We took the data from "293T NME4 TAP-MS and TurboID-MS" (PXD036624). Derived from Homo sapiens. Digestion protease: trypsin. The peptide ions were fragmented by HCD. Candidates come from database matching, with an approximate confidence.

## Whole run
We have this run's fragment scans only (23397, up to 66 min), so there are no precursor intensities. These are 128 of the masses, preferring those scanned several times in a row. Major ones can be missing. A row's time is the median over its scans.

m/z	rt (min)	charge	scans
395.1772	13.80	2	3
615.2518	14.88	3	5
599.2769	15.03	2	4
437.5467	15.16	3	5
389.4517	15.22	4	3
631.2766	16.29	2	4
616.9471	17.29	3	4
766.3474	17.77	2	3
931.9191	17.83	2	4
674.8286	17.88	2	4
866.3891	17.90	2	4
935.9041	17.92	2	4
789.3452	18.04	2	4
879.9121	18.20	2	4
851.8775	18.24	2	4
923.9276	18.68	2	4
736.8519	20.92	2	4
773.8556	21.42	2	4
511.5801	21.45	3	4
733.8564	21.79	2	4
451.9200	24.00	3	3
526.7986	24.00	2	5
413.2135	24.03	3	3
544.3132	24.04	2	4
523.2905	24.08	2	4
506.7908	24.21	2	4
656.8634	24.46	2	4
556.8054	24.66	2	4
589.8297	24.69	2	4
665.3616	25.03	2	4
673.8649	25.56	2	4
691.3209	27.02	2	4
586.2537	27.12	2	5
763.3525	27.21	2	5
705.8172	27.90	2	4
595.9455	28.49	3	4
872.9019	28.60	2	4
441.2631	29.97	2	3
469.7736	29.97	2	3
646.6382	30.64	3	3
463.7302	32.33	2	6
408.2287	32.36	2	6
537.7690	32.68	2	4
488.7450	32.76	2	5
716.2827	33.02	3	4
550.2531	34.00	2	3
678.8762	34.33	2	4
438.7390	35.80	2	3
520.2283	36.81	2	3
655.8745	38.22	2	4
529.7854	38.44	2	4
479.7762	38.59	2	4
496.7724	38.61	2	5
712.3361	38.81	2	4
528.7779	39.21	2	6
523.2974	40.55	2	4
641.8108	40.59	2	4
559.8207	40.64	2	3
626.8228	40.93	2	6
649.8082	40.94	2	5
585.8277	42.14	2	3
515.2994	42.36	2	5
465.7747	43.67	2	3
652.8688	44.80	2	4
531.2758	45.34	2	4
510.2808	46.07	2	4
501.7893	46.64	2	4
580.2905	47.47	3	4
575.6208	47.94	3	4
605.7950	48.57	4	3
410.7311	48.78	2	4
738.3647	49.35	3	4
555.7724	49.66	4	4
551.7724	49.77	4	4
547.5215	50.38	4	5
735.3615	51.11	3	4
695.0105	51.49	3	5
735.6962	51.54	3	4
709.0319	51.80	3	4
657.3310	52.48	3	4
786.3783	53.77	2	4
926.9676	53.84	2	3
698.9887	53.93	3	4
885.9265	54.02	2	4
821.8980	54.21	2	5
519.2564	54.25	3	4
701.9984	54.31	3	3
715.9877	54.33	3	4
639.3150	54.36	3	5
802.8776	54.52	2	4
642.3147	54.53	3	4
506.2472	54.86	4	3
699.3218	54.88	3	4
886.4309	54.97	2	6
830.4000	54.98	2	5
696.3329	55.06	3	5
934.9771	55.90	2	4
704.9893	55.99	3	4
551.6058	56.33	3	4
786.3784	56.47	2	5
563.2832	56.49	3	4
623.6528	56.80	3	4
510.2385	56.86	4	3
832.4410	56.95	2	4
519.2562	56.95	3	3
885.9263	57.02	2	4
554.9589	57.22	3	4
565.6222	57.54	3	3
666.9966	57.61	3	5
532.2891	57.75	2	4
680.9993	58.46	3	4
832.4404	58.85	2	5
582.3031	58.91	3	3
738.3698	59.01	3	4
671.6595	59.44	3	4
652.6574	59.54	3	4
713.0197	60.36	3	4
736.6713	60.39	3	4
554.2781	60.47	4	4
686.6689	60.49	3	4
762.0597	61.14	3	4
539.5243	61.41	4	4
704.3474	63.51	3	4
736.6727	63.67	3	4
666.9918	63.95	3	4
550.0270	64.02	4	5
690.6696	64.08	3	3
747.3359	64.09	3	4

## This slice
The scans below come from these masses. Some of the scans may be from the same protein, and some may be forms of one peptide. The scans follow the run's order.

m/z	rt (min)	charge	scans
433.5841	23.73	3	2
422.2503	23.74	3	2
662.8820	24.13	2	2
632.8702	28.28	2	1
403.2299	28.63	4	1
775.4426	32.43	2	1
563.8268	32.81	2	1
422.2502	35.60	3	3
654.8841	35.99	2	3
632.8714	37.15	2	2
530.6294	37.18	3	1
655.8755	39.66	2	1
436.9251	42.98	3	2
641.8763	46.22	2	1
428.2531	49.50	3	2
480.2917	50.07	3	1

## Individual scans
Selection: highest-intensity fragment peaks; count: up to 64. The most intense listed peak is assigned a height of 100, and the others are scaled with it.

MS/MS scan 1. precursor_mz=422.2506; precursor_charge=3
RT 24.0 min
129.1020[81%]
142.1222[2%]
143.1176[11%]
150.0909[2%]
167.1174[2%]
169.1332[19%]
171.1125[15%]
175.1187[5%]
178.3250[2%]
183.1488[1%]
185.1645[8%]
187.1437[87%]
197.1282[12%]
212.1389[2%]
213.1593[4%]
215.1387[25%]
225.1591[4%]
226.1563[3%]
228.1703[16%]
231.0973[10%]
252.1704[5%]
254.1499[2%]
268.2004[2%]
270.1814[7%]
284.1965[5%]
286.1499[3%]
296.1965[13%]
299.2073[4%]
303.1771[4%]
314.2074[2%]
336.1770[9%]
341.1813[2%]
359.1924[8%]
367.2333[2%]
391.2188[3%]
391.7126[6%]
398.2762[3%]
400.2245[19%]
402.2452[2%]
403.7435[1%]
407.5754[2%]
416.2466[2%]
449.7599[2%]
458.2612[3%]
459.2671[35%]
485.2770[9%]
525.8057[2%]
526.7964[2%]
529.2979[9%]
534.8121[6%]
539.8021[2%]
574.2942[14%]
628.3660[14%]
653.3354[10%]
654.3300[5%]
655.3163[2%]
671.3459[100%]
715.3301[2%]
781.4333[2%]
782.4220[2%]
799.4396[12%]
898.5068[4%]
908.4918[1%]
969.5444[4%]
Annotation:
m/z 143.12: internal-VA-CO
m/z 169.13: a2
m/z 171.11: internal-VA
m/z 175.12: y1
m/z 185.16: internal-LV-CO
m/z 197.13: b2
m/z 213.16: internal-LV
m/z 226.16: internal-KP
m/z 228.17: internal-VK
m/z 268.20: a3
m/z 270.18: internal-VAV
m/z 284.20: internal-LVA
m/z 286.15: y2-NH3
m/z 296.20: b3
m/z 299.21: internal-AVK
m/z 303.18: y2
m/z 336.18: y6^2
m/z 341.18: internal-KPD
m/z 367.23: b4
m/z 391.22: y7-H2O^2
m/z 391.71: y7-NH3^2
m/z 398.28: internal-VAVK
m/z 400.22: y7^2
m/z 402.25: y3
m/z 403.74: b8^2
m/z 416.25: parent-H2O^3
m/z 449.76: y8^2
m/z 459.27: y4
m/z 485.28: y9^2
m/z 525.81: y10-H2O^2
m/z 534.81: y10^2
m/z 574.29: y5
m/z 653.34: y6-H2O
m/z 671.35: y6
m/z 781.43: y7-H2O
m/z 782.42: y7-NH3
m/z 799.44: y7
m/z 898.51: y8
m/z 969.54: y9
Peptide candidates:
- T[Dehydrated]LVAVKPDGVQR [0.75]

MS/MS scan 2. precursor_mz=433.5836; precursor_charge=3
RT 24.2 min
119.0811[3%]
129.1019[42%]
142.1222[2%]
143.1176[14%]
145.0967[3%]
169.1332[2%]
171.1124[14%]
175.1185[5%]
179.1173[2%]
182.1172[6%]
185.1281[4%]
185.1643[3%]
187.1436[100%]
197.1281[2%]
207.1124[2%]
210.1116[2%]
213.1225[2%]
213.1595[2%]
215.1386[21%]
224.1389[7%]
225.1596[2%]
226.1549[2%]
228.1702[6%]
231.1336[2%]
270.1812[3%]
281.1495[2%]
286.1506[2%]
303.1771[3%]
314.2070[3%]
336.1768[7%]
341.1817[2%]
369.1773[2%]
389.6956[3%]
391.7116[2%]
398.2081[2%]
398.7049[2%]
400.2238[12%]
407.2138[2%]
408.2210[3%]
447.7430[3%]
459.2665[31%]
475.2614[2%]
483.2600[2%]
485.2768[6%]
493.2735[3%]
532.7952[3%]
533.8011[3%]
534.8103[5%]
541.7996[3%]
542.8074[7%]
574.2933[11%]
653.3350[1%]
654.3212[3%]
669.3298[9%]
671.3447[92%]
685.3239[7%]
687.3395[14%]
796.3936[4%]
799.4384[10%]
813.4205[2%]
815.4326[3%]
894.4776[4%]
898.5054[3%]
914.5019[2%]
Annotation: -
Peptide candidates: not identified

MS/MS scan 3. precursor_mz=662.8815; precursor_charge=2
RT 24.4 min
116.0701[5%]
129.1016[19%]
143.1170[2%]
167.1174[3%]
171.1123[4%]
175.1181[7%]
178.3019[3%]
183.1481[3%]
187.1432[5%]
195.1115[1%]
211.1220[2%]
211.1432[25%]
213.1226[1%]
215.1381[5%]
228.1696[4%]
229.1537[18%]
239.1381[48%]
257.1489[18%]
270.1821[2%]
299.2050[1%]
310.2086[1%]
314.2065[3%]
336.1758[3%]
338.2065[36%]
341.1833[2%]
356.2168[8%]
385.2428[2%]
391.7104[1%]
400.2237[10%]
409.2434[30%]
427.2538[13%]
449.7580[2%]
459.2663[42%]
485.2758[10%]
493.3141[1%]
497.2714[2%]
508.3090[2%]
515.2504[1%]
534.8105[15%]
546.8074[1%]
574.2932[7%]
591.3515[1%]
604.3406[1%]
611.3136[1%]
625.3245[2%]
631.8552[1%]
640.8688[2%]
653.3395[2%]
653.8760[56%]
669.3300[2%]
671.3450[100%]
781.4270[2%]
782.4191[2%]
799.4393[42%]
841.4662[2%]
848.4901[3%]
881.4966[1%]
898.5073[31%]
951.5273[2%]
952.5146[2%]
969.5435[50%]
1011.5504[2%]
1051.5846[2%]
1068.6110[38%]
Annotation:
m/z 116.07: a1
m/z 143.12: internal-VA-CO
m/z 171.11: internal-VA
m/z 175.12: y1
m/z 228.17: internal-VK
m/z 229.15: a2
m/z 239.14: b2-H2O
m/z 257.15: b2
m/z 270.18: internal-VAV
m/z 299.21: internal-AVK
m/z 336.18: y6^2
m/z 338.21: b3-H2O
m/z 341.18: internal-KPD
m/z 356.22: b3
m/z 391.71: y7-NH3^2
m/z 400.22: y7^2
m/z 409.24: b4-H2O
m/z 427.25: b4
m/z 449.76: y8^2
m/z 459.27: y4
m/z 485.28: y9^2
m/z 508.31: b5-H2O
m/z 534.81: y10^2
m/z 574.29: y5
m/z 591.35: y11^2
m/z 653.34: y6-H2O
m/z 653.88: parent-H2O^2
m/z 671.35: y6
m/z 781.43: y7-H2O
m/z 782.42: y7-NH3
m/z 799.44: y7
m/z 848.49: b8-H2O
m/z 898.51: y8
m/z 951.53: y9-H2O
m/z 952.51: y9-NH3
m/z 969.54: y9
m/z 1051.58: y10-NH3
m/z 1068.61: y10
Peptide candidates:
- [Acetyl]-TLVAVKPDGVQR [0.65]

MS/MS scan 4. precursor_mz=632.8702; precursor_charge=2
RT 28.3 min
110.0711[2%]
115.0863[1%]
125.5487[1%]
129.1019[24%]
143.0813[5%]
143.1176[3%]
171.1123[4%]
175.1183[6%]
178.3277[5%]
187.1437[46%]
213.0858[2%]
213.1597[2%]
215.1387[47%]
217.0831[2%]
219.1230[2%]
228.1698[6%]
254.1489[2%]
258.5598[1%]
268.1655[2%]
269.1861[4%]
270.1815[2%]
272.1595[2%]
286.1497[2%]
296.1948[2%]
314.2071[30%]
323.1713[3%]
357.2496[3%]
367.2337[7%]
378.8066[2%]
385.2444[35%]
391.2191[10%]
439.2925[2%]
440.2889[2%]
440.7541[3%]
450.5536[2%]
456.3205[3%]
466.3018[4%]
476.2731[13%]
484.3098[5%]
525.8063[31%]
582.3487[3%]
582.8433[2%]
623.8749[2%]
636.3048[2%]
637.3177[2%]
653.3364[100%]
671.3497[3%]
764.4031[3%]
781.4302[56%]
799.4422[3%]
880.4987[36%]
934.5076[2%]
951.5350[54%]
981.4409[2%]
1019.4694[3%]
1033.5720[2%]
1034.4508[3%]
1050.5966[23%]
Annotation:
m/z 143.12: internal-VA-CO
m/z 171.11: internal-VA
m/z 175.12: y1
m/z 187.14: a2
m/z 213.16: internal-LV
m/z 215.14: b2
m/z 228.17: internal-VK
m/z 270.18: internal-VAV
m/z 286.15: y2-NH3
m/z 296.19: b3-H2O
m/z 314.21: b3
m/z 323.17: internal-KPD[Dehydrated]
m/z 357.25: a4
m/z 367.23: b4-H2O
m/z 385.24: b4
m/z 391.22: y7^2
m/z 440.75: y8^2
m/z 456.32: a5
m/z 466.30: b5-H2O
m/z 476.27: y9^2
m/z 484.31: b5
m/z 525.81: y10^2
m/z 582.35: y11^2
m/z 636.30: y6-NH3
m/z 653.34: y6
m/z 764.40: y7-NH3
m/z 781.43: y7
m/z 880.50: y8
m/z 934.51: y9-NH3
m/z 951.54: y9
m/z 1033.57: y10-NH3
m/z 1050.60: y10
Peptide candidates:
- TLVAVKPD[Dehydrated]GVQR [0.85]

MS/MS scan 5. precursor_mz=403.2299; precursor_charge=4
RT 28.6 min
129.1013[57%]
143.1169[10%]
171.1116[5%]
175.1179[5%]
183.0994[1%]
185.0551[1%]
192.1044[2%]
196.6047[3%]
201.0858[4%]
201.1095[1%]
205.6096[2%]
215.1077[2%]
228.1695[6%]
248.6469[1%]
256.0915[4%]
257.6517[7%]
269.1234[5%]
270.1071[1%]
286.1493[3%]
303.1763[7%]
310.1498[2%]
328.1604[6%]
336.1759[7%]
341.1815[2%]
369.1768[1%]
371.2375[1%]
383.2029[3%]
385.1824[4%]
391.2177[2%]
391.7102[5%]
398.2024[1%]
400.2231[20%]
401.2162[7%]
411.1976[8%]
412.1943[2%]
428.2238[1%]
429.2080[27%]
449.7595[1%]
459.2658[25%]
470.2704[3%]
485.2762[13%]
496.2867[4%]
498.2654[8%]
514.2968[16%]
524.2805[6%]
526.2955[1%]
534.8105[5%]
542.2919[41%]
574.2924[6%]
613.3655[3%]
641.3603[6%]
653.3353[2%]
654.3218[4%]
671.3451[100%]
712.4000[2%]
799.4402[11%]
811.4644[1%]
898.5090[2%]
Annotation:
m/z 143.12: internal-VA-CO
m/z 171.11: internal-VA
m/z 175.12: y1
m/z 215.11: b3^2
m/z 228.17: internal-VK
m/z 270.11: internal-PDG
m/z 286.15: y2-NH3
m/z 303.18: y2
m/z 310.15: b2-H2O
m/z 328.16: b2
m/z 336.18: y6^2
m/z 341.18: internal-KPD
m/z 369.18: internal-PDGV
m/z 371.24: internal-RTL
m/z 391.22: y7-H2O^2
m/z 391.71: y7-NH3^2
m/z 398.20: internal-KPDG
m/z 400.22: y7^2
m/z 401.22: a3
m/z 411.20: b3-H2O
m/z 429.21: b3
m/z 449.76: y8^2
m/z 459.27: y4
m/z 485.28: y9^2
m/z 514.30: a4
m/z 524.28: b4-H2O
m/z 526.30: y10-NH3^2
m/z 534.81: y10^2
m/z 542.29: b4
m/z 574.29: y5
m/z 613.37: a5
m/z 641.36: b5
m/z 653.34: y6-H2O
m/z 654.32: y6-NH3
m/z 671.35: y6
m/z 712.40: b6
m/z 799.44: y7
m/z 811.46: b7
m/z 898.51: y8
Peptide candidates:
- [Acetyl]-ERTLVAVKPDGVQR [0.85]

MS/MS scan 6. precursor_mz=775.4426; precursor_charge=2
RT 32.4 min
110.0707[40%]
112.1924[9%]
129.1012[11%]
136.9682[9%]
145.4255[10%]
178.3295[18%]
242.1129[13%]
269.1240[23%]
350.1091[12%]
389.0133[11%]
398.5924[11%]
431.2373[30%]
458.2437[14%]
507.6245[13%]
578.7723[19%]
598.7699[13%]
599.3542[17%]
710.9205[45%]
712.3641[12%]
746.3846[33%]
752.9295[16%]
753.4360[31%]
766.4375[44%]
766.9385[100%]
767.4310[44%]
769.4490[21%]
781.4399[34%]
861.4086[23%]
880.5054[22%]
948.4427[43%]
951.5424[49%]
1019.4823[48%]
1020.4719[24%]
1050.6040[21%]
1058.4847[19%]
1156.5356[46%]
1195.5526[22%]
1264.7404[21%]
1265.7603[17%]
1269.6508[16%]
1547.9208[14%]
Annotation:
m/z 269.12: b2-NH3
m/z 599.35: b5
m/z 710.92: y13^2
m/z 766.44: parent-H2O^2
m/z 766.94: parent-NH3^2
m/z 769.45: b7
m/z 781.44: y7
m/z 880.51: y8
m/z 951.54: y9
m/z 1050.60: y10
m/z 1264.74: y12
Peptide candidates:
- ERTLVAVKPD[Dehydrated]GVQR [0.35]

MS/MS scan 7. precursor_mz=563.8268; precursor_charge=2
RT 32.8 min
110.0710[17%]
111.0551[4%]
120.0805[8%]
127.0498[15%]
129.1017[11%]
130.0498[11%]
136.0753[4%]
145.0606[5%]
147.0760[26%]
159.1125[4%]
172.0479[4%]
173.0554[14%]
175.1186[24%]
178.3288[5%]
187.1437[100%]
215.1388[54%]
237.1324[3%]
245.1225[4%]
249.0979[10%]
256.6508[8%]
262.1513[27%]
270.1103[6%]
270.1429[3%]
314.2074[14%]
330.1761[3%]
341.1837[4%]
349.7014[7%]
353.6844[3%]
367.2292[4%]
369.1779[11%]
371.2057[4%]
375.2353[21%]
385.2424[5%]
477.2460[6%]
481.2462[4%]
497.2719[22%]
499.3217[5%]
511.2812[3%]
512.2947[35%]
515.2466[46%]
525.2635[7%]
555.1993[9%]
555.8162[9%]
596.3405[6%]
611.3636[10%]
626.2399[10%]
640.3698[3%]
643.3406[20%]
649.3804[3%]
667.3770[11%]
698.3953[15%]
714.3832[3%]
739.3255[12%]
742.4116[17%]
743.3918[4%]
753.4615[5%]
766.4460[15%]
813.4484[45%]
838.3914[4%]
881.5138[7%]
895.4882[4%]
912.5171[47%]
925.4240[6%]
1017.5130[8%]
Relative to scan 4, this peptide measures about 138.09 Da lighter. Recurring here: scan 4's b2, b3 and b4. Moved by the same mass: scan 4's y6 to 515.25 (y5 here), y7 to 643.34 (y6 here), y8 to 742.41 (y7 here), y9 to 813.45 (y8 here), y10 to 912.52 (y9 here).
Annotation:
m/z 130.05: y1-NH3
m/z 145.06: internal-DG-CO
m/z 147.08: y1
m/z 173.06: internal-DG
m/z 187.14: a2
m/z 215.14: b2
m/z 270.11: internal-PDG
m/z 314.21: b3
m/z 341.18: internal-KPD
m/z 367.23: b4-H2O
m/z 369.18: internal-PDGV
m/z 385.24: b4
m/z 515.25: y5
m/z 643.34: y6
m/z 742.41: y7
m/z 813.45: y8
m/z 881.51: b9
m/z 895.49: y9-NH3
m/z 912.52: y9
Peptide candidates:
- TLVAVKPDGVQ [0.99]

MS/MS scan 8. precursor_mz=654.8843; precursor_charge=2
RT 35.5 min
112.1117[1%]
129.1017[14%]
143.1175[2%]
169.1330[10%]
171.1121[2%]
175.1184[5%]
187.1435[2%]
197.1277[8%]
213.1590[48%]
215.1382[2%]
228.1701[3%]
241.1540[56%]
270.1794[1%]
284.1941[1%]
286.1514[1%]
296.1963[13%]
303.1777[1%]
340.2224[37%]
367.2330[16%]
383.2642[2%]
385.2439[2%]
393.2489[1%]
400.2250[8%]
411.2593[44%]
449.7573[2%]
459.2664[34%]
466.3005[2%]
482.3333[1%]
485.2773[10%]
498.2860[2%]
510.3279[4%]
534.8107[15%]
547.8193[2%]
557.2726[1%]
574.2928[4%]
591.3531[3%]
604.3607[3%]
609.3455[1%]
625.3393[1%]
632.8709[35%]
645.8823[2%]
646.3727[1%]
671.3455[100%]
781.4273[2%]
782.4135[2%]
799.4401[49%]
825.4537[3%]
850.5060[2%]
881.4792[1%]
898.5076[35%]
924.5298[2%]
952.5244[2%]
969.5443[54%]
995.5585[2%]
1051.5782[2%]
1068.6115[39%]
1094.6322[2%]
Relative to scan 5, the neutral mass is about 301.14 Da lighter. The peaks in common include scan 5's y5, y6, y7, y7^2, y8, y8^2, y9^2 and y10^2. Moved by the same mass: scan 5's b4 to 241.15 (b2 here), b5 to 340.22 (b3 here), b6 to 411.26 (b4 here), b7 to 510.33 (b5 here).
Annotation:
m/z 143.12: internal-VA-CO
m/z 171.11: internal-VA
m/z 175.12: y1
m/z 213.16: a2
m/z 228.17: internal-VK
m/z 241.15: b2
m/z 270.18: internal-VAV
m/z 284.19: internal-LVA
m/z 286.15: y2-NH3
m/z 303.18: y2
m/z 340.22: b3
m/z 383.26: a4
m/z 393.25: b4-H2O
m/z 400.23: y7^2
m/z 411.26: b4
m/z 449.76: y8^2
m/z 459.27: y4
m/z 482.33: a5
m/z 485.28: y9^2
m/z 510.33: b5
m/z 534.81: y10^2
m/z 574.29: y5
m/z 591.35: y11^2
m/z 645.88: parent-H2O^2
m/z 646.37: parent-NH3^2
m/z 671.35: y6
m/z 781.43: y7-H2O
m/z 782.41: y7-NH3
m/z 799.44: y7
m/z 850.51: b8
m/z 881.48: y8-NH3
m/z 898.51: y8
m/z 952.52: y9-NH3
m/z 969.54: y9
m/z 1051.58: y10-NH3
m/z 1068.61: y10
Peptide candidates:
- [Delta:H(2)C(2)]-TLVAVKPDGVQR [0.85]

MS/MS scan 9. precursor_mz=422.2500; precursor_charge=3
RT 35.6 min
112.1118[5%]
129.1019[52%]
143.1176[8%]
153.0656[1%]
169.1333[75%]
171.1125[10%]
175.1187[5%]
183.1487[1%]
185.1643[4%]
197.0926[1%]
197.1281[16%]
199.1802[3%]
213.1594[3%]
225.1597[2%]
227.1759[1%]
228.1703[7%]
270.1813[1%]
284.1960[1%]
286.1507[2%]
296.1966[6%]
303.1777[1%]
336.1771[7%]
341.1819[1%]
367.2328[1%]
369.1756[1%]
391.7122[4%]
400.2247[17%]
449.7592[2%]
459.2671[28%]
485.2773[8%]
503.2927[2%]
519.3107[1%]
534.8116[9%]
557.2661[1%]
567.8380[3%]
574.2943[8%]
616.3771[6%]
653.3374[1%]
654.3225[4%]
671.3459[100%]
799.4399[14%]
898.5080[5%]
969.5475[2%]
Relative to scan 8, the neutral mass is about 44.03 Da lighter. Shared peaks include scan 8's y6, y7, y7^2, y8, y8^2, y9, y9^2 and y10^2. Moved by the same mass: scan 8's b2 to 197.13, b3 to 296.20, b4 to 367.23.
Annotation:
m/z 143.12: internal-VA-CO
m/z 169.13: a2
m/z 171.11: internal-VA
m/z 175.12: y1
m/z 185.16: internal-LV-CO
m/z 197.13: b2
m/z 213.16: internal-LV
m/z 228.17: internal-VK
m/z 270.18: internal-VAV
m/z 284.20: internal-LVA
m/z 286.15: y2-NH3
m/z 296.20: b3
m/z 303.18: y2
m/z 336.18: y6^2
m/z 341.18: internal-KPD
m/z 367.23: b4
m/z 369.18: internal-PDGV
m/z 391.71: y7-NH3^2
m/z 400.22: y7^2
m/z 449.76: y8^2
m/z 459.27: y4
m/z 485.28: y9^2
m/z 534.81: y10^2
m/z 557.27: y5-NH3
m/z 574.29: y5
m/z 653.34: y6-H2O
m/z 654.32: y6-NH3
m/z 671.35: y6
m/z 799.44: y7
m/z 898.51: y8
m/z 969.55: y9
Peptide candidates:
- T[Dehydrated]LVAVKPDGVQR [0.90]

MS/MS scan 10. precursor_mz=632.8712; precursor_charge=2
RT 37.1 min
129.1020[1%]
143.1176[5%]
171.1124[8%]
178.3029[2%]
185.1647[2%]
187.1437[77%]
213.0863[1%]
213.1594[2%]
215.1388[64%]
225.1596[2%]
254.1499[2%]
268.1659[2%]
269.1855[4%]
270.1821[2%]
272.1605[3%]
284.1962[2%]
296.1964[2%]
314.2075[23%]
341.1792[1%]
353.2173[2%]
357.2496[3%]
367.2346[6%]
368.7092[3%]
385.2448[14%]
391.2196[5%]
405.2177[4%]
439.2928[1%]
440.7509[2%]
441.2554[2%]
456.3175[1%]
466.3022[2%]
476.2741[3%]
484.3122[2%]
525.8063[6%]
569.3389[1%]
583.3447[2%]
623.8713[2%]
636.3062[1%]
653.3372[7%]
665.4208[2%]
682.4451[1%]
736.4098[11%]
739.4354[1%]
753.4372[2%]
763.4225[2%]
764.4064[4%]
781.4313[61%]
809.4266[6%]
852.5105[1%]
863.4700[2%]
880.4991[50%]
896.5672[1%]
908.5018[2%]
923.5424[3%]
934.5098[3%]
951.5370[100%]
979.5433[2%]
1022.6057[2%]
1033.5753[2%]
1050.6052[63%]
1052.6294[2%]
Annotation: -
Peptide candidates: unidentified

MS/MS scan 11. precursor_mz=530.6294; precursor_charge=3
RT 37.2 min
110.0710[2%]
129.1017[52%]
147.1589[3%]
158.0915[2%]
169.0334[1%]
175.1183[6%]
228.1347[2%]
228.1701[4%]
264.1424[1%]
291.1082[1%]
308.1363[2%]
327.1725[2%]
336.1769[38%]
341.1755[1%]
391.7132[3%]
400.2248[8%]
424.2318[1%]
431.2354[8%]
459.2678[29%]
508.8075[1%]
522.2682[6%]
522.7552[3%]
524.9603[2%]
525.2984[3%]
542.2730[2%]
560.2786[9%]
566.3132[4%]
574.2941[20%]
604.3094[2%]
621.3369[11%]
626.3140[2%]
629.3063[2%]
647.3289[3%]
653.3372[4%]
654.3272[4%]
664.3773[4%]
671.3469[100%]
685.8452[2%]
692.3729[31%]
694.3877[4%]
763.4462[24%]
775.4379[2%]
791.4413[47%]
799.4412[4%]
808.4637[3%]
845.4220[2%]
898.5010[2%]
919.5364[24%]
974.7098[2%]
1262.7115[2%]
Compared with scan 5, this peptide measures about 20.02 Da lighter. Shared peaks include that scan's y1, y4, y5, y6, y6^2, y7, y7^2 and y8. Moved by the same mass: scan 5's b2 to 308.14, b4 to 522.27, b5 to 621.34, b6 to 692.37, b7 to 791.44.
Annotation:
m/z 158.09: y1-NH3
m/z 175.12: y1
m/z 228.13: internal-VQ
m/z 228.17: internal-VK
m/z 291.11: b2-NH3
m/z 308.14: b2
m/z 327.17: y6-H2O^2
m/z 336.18: y6^2
m/z 391.71: y7-NH3^2
m/z 400.22: y7^2
m/z 459.27: y4
m/z 522.27: b4
m/z 524.96: parent-NH3^3
m/z 525.30: parent-NH3^3 iso1
m/z 566.31: b10^2
m/z 574.29: y5
m/z 604.31: b5-NH3
m/z 621.34: b5
m/z 653.34: y6-H2O
m/z 654.33: y6-NH3
m/z 664.38: a6
m/z 671.35: y6
m/z 692.37: b6
m/z 763.45: a7
m/z 791.44: b7
m/z 799.44: y7
m/z 898.50: y8
m/z 919.54: b8
Peptide candidates:
- ERTLVAVKPDGVQR with a sodium ion in place of a proton (+21.982 Da) (unlocalised) [0.90]

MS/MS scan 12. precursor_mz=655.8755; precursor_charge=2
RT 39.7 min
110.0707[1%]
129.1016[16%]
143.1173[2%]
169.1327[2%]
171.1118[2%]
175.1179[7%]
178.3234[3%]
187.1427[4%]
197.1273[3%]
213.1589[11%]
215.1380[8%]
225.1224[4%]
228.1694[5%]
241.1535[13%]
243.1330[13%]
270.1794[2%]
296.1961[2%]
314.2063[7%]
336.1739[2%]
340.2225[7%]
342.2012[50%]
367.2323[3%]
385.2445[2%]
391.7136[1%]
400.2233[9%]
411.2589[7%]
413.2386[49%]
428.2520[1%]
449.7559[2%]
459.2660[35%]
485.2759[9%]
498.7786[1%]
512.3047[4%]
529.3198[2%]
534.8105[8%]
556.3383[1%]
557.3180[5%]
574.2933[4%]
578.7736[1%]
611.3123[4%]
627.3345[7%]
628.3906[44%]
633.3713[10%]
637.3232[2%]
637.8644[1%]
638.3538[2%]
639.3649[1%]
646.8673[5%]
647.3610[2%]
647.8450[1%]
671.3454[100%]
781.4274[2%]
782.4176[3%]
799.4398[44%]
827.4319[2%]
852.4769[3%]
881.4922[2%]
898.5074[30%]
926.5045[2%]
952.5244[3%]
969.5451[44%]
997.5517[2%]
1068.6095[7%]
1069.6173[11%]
Relative to scan 8, this peptide measures about 1.98 Da heavier. Shared peaks include that scan's y7, y7^2, y8, y8^2, y9, y9^2, y10 and y10^2. Shifted by that mass: that scan's b2 to 243.13, b3 to 342.20, b4 to 413.24, b5 to 512.30, b8 to 852.48.
Annotation:
m/z 143.12: internal-VA-CO
m/z 171.11: internal-VA
m/z 175.12: y1
m/z 213.16: internal-LV
m/z 215.14: a2
m/z 225.12: b2-H2O
m/z 228.17: internal-VK
m/z 243.13: b2
m/z 270.18: internal-VAV
m/z 314.21: a3
m/z 336.17: y6^2
m/z 342.20: b3
m/z 385.24: a4
m/z 391.71: y7-NH3^2
m/z 400.22: y7^2
m/z 413.24: b4
m/z 449.76: y8^2
m/z 459.27: y4
m/z 485.28: y9^2
m/z 512.30: b5
m/z 534.81: y10^2
m/z 574.29: y5
m/z 646.87: parent-H2O^2
m/z 647.36: parent-NH3^2
m/z 671.35: y6
m/z 781.43: y7-H2O
m/z 782.42: y7-NH3
m/z 799.44: y7
m/z 852.48: b8
m/z 898.51: y8
m/z 952.52: y9-NH3
m/z 969.55: y9
m/z 1068.61: y10
Peptide candidates:
- [Formyl]-TLVAVKPDGVQR [0.90]

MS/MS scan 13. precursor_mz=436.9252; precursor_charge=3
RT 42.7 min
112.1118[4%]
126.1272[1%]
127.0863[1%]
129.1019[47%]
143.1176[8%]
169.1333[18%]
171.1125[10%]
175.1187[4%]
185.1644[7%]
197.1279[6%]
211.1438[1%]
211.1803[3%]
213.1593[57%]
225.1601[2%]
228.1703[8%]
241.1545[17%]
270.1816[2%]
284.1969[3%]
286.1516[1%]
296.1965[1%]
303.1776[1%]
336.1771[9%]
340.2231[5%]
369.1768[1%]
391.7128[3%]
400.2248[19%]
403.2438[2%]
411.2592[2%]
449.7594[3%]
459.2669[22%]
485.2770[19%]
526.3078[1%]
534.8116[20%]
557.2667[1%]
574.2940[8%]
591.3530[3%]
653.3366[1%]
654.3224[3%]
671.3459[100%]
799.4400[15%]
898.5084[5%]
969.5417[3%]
The same neutral mass as scan 8, at another charge, but 7 min later. Recurring here: that scan's y7, y7^2, y8, y8^2, y9, y9^2, y10^2 and y11^2.
Annotation:
m/z 143.12: internal-VA-CO
m/z 171.11: internal-VA
m/z 175.12: y1
m/z 213.16: a2
m/z 228.17: internal-VK
m/z 241.15: b2
m/z 270.18: internal-VAV
m/z 284.20: internal-LVA
m/z 286.15: y2-NH3
m/z 303.18: y2
m/z 336.18: y6^2
m/z 340.22: b3
m/z 369.18: internal-PDGV
m/z 391.71: y7-NH3^2
m/z 400.22: y7^2
m/z 411.26: b4
m/z 449.76: y8^2
m/z 459.27: y4
m/z 485.28: y9^2
m/z 534.81: y10^2
m/z 557.27: y5-NH3
m/z 574.29: y5
m/z 591.35: y11^2
m/z 653.34: y6-H2O
m/z 654.32: y6-NH3
m/z 671.35: y6
m/z 799.44: y7
m/z 898.51: y8
m/z 969.54: y9
Peptide candidates:
- [Delta:H(2)C(2)]-TLVAVKPDGVQR [0.85]

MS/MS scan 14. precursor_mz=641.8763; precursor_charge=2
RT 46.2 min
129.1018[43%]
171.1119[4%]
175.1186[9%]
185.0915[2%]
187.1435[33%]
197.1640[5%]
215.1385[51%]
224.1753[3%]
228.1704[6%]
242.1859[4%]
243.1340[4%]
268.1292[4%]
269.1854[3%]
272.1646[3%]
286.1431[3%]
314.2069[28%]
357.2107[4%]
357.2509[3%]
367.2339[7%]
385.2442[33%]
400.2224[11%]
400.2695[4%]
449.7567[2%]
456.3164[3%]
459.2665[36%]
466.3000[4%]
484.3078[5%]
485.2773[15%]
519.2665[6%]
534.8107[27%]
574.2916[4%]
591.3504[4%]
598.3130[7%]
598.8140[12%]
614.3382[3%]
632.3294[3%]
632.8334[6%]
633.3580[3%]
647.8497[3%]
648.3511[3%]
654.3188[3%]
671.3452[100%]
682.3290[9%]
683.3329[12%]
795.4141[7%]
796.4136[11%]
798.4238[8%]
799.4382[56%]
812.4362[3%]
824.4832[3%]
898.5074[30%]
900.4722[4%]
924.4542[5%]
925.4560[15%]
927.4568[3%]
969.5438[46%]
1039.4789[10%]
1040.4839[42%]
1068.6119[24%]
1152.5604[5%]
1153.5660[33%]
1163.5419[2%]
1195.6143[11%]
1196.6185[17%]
Compared with scan 9, the neutral mass is about 18.01 Da heavier. The peaks in common include that scan's y6, y7, y7^2, y8, y8^2, y9, y9^2 and y10^2. Moved by the same mass: that scan's b2 to 215.14, b3 to 314.21, b4 to 385.24.
Annotation:
m/z 171.11: internal-VA
m/z 175.12: y1
m/z 187.14: a2
m/z 215.14: b2
m/z 228.17: internal-VK
m/z 314.21: b3
m/z 357.25: a4
m/z 367.23: b4-H2O
m/z 385.24: b4
m/z 400.22: y7^2
m/z 449.76: y8^2
m/z 456.32: a5
m/z 459.27: y4
m/z 466.30: b5-H2O
m/z 484.31: b5
m/z 485.28: y9^2
m/z 534.81: y10^2
m/z 574.29: y5
m/z 591.35: y11^2
m/z 633.36: parent-NH3^2
m/z 654.32: y6-NH3
m/z 671.35: y6
m/z 799.44: y7
m/z 824.48: b8
m/z 898.51: y8
m/z 969.54: y9
m/z 1068.61: y10
Peptide candidates:
- TLVAVKPDGVQR [0.99]

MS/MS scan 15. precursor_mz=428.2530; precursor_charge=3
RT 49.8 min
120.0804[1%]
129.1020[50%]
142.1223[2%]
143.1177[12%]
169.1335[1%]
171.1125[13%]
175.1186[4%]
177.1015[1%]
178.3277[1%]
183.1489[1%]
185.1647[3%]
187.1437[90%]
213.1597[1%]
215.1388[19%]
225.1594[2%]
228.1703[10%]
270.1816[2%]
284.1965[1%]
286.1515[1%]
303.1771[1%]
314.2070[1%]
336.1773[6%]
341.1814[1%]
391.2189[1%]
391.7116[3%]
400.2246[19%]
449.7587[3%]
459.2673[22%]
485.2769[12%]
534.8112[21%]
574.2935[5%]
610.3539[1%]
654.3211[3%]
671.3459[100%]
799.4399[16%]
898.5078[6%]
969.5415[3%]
The same neutral mass as scan 14, in a different charge state, but 4 min later. Recurring here: that scan's y6, y7, y7^2, y8, y8^2, y9, y9^2 and y10^2.
Annotation:
m/z 143.12: internal-VA-CO
m/z 171.11: internal-VA
m/z 175.12: y1
m/z 185.16: internal-LV-CO
m/z 187.14: a2
m/z 213.16: internal-LV
m/z 215.14: b2
m/z 228.17: internal-VK
m/z 270.18: internal-VAV
m/z 284.20: internal-LVA
m/z 286.15: y2-NH3
m/z 303.18: y2
m/z 314.21: b3
m/z 336.18: y6^2
m/z 341.18: internal-KPD
m/z 391.22: y7-H2O^2
m/z 391.71: y7-NH3^2
m/z 400.22: y7^2
m/z 449.76: y8^2
m/z 459.27: y4
m/z 485.28: y9^2
m/z 534.81: y10^2
m/z 574.29: y5
m/z 654.32: y6-NH3
m/z 671.35: y6
m/z 799.44: y7
m/z 898.51: y8
m/z 969.54: y9
Peptide candidates:
- TLVAVKPDGVQR [0.99]

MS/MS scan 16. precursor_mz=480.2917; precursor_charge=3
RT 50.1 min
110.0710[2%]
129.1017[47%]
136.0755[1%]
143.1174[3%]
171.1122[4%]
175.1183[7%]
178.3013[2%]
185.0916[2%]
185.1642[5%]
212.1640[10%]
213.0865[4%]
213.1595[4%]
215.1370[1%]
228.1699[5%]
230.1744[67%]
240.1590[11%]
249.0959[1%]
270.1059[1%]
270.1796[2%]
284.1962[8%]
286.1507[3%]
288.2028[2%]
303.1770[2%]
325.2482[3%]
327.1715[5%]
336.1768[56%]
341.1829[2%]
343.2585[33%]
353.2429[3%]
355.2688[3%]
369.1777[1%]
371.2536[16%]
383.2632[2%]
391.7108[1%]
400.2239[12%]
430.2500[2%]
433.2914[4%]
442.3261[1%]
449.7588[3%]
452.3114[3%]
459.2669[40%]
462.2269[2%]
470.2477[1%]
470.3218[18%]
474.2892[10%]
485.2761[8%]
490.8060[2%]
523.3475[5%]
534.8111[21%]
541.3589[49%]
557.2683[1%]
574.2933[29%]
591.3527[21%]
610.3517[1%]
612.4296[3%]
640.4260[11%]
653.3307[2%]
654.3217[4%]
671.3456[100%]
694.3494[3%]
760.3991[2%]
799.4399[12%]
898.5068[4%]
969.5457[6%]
Relative to scan 14, this peptide measures about 156.12 Da heavier. The peaks in common include that scan's y7, y7^2, y8, y8^2, y9, y9^2, y10^2 and y11^2.
Annotation:
m/z 143.12: internal-VA-CO
m/z 171.11: internal-VA
m/z 175.12: y1
m/z 185.09: internal-PD-CO
m/z 185.16: internal-LV-CO
m/z 213.09: internal-PD
m/z 213.16: internal-LV
m/z 215.14: internal-TL
m/z 228.17: internal-VK
m/z 270.11: internal-PDG
m/z 270.18: internal-VAV
m/z 284.20: internal-LVA
m/z 286.15: y2-NH3
m/z 303.18: y2
m/z 327.17: y6-H2O^2
m/z 336.18: y6^2
m/z 341.18: internal-KPD
m/z 369.18: internal-PDGV
m/z 383.26: internal-LVAV
m/z 391.71: y7-NH3^2
m/z 400.22: y7^2
m/z 449.76: y8^2
m/z 459.27: y4
m/z 485.28: y9^2
m/z 534.81: y10^2
m/z 557.27: y5-NH3
m/z 574.29: y5
m/z 591.35: y11^2
m/z 653.33: y6-H2O
m/z 654.32: y6-NH3
m/z 671.35: y6
m/z 799.44: y7
m/z 898.51: y8
m/z 969.55: y9
Peptide candidates:
- RTLVAVKPDGVQR [0.90]

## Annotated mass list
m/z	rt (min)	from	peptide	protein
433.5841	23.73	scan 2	no label	-
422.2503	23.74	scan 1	T[Dehydrated]LVAVKPDGVQR (uncertain)	NME4, if the peptide is right
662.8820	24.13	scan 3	[Acetyl]-TLVAVKPDGVQR (uncertain)	NME4, if the peptide is right
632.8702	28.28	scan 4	TLVAVKPD[Dehydrated]GVQR	NME4
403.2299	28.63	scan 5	[Acetyl]-ERTLVAVKPDGVQR	NME4
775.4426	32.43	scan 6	ERTLVAVKPD[Dehydrated]GVQR (only a guess)	NME4, if the peptide is right
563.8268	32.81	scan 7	TLVAVKPDGVQ	NME4
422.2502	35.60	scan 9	T[Dehydrated]LVAVKPDGVQR	NME4
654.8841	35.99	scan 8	[Delta:H(2)C(2)]-TLVAVKPDGVQR	NME4
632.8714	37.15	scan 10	no label	-
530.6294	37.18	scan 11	ERTLVAVKPDGVQR, carrying a sodium ion in place of a proton (+21.982 Da) at an undetermined site	NME4
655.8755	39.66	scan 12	[Formyl]-TLVAVKPDGVQR	NME4
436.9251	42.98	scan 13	[Delta:H(2)C(2)]-TLVAVKPDGVQR	NME4
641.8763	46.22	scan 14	TLVAVKPDGVQR	NME4
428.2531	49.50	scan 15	TLVAVKPDGVQR	NME4
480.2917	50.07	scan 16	RTLVAVKPDGVQR	NME4

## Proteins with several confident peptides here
- Scans 4, 5, 7, 8, 9, 11, 12, 13, 14, 15 and 16: 4 peptides of Nucleoside diphosphate kinase, mitochondrial (NME4, O00746). These scans cover residues 38-51 of its 187 residues. Scans 1, 3 and 6 may belong here too.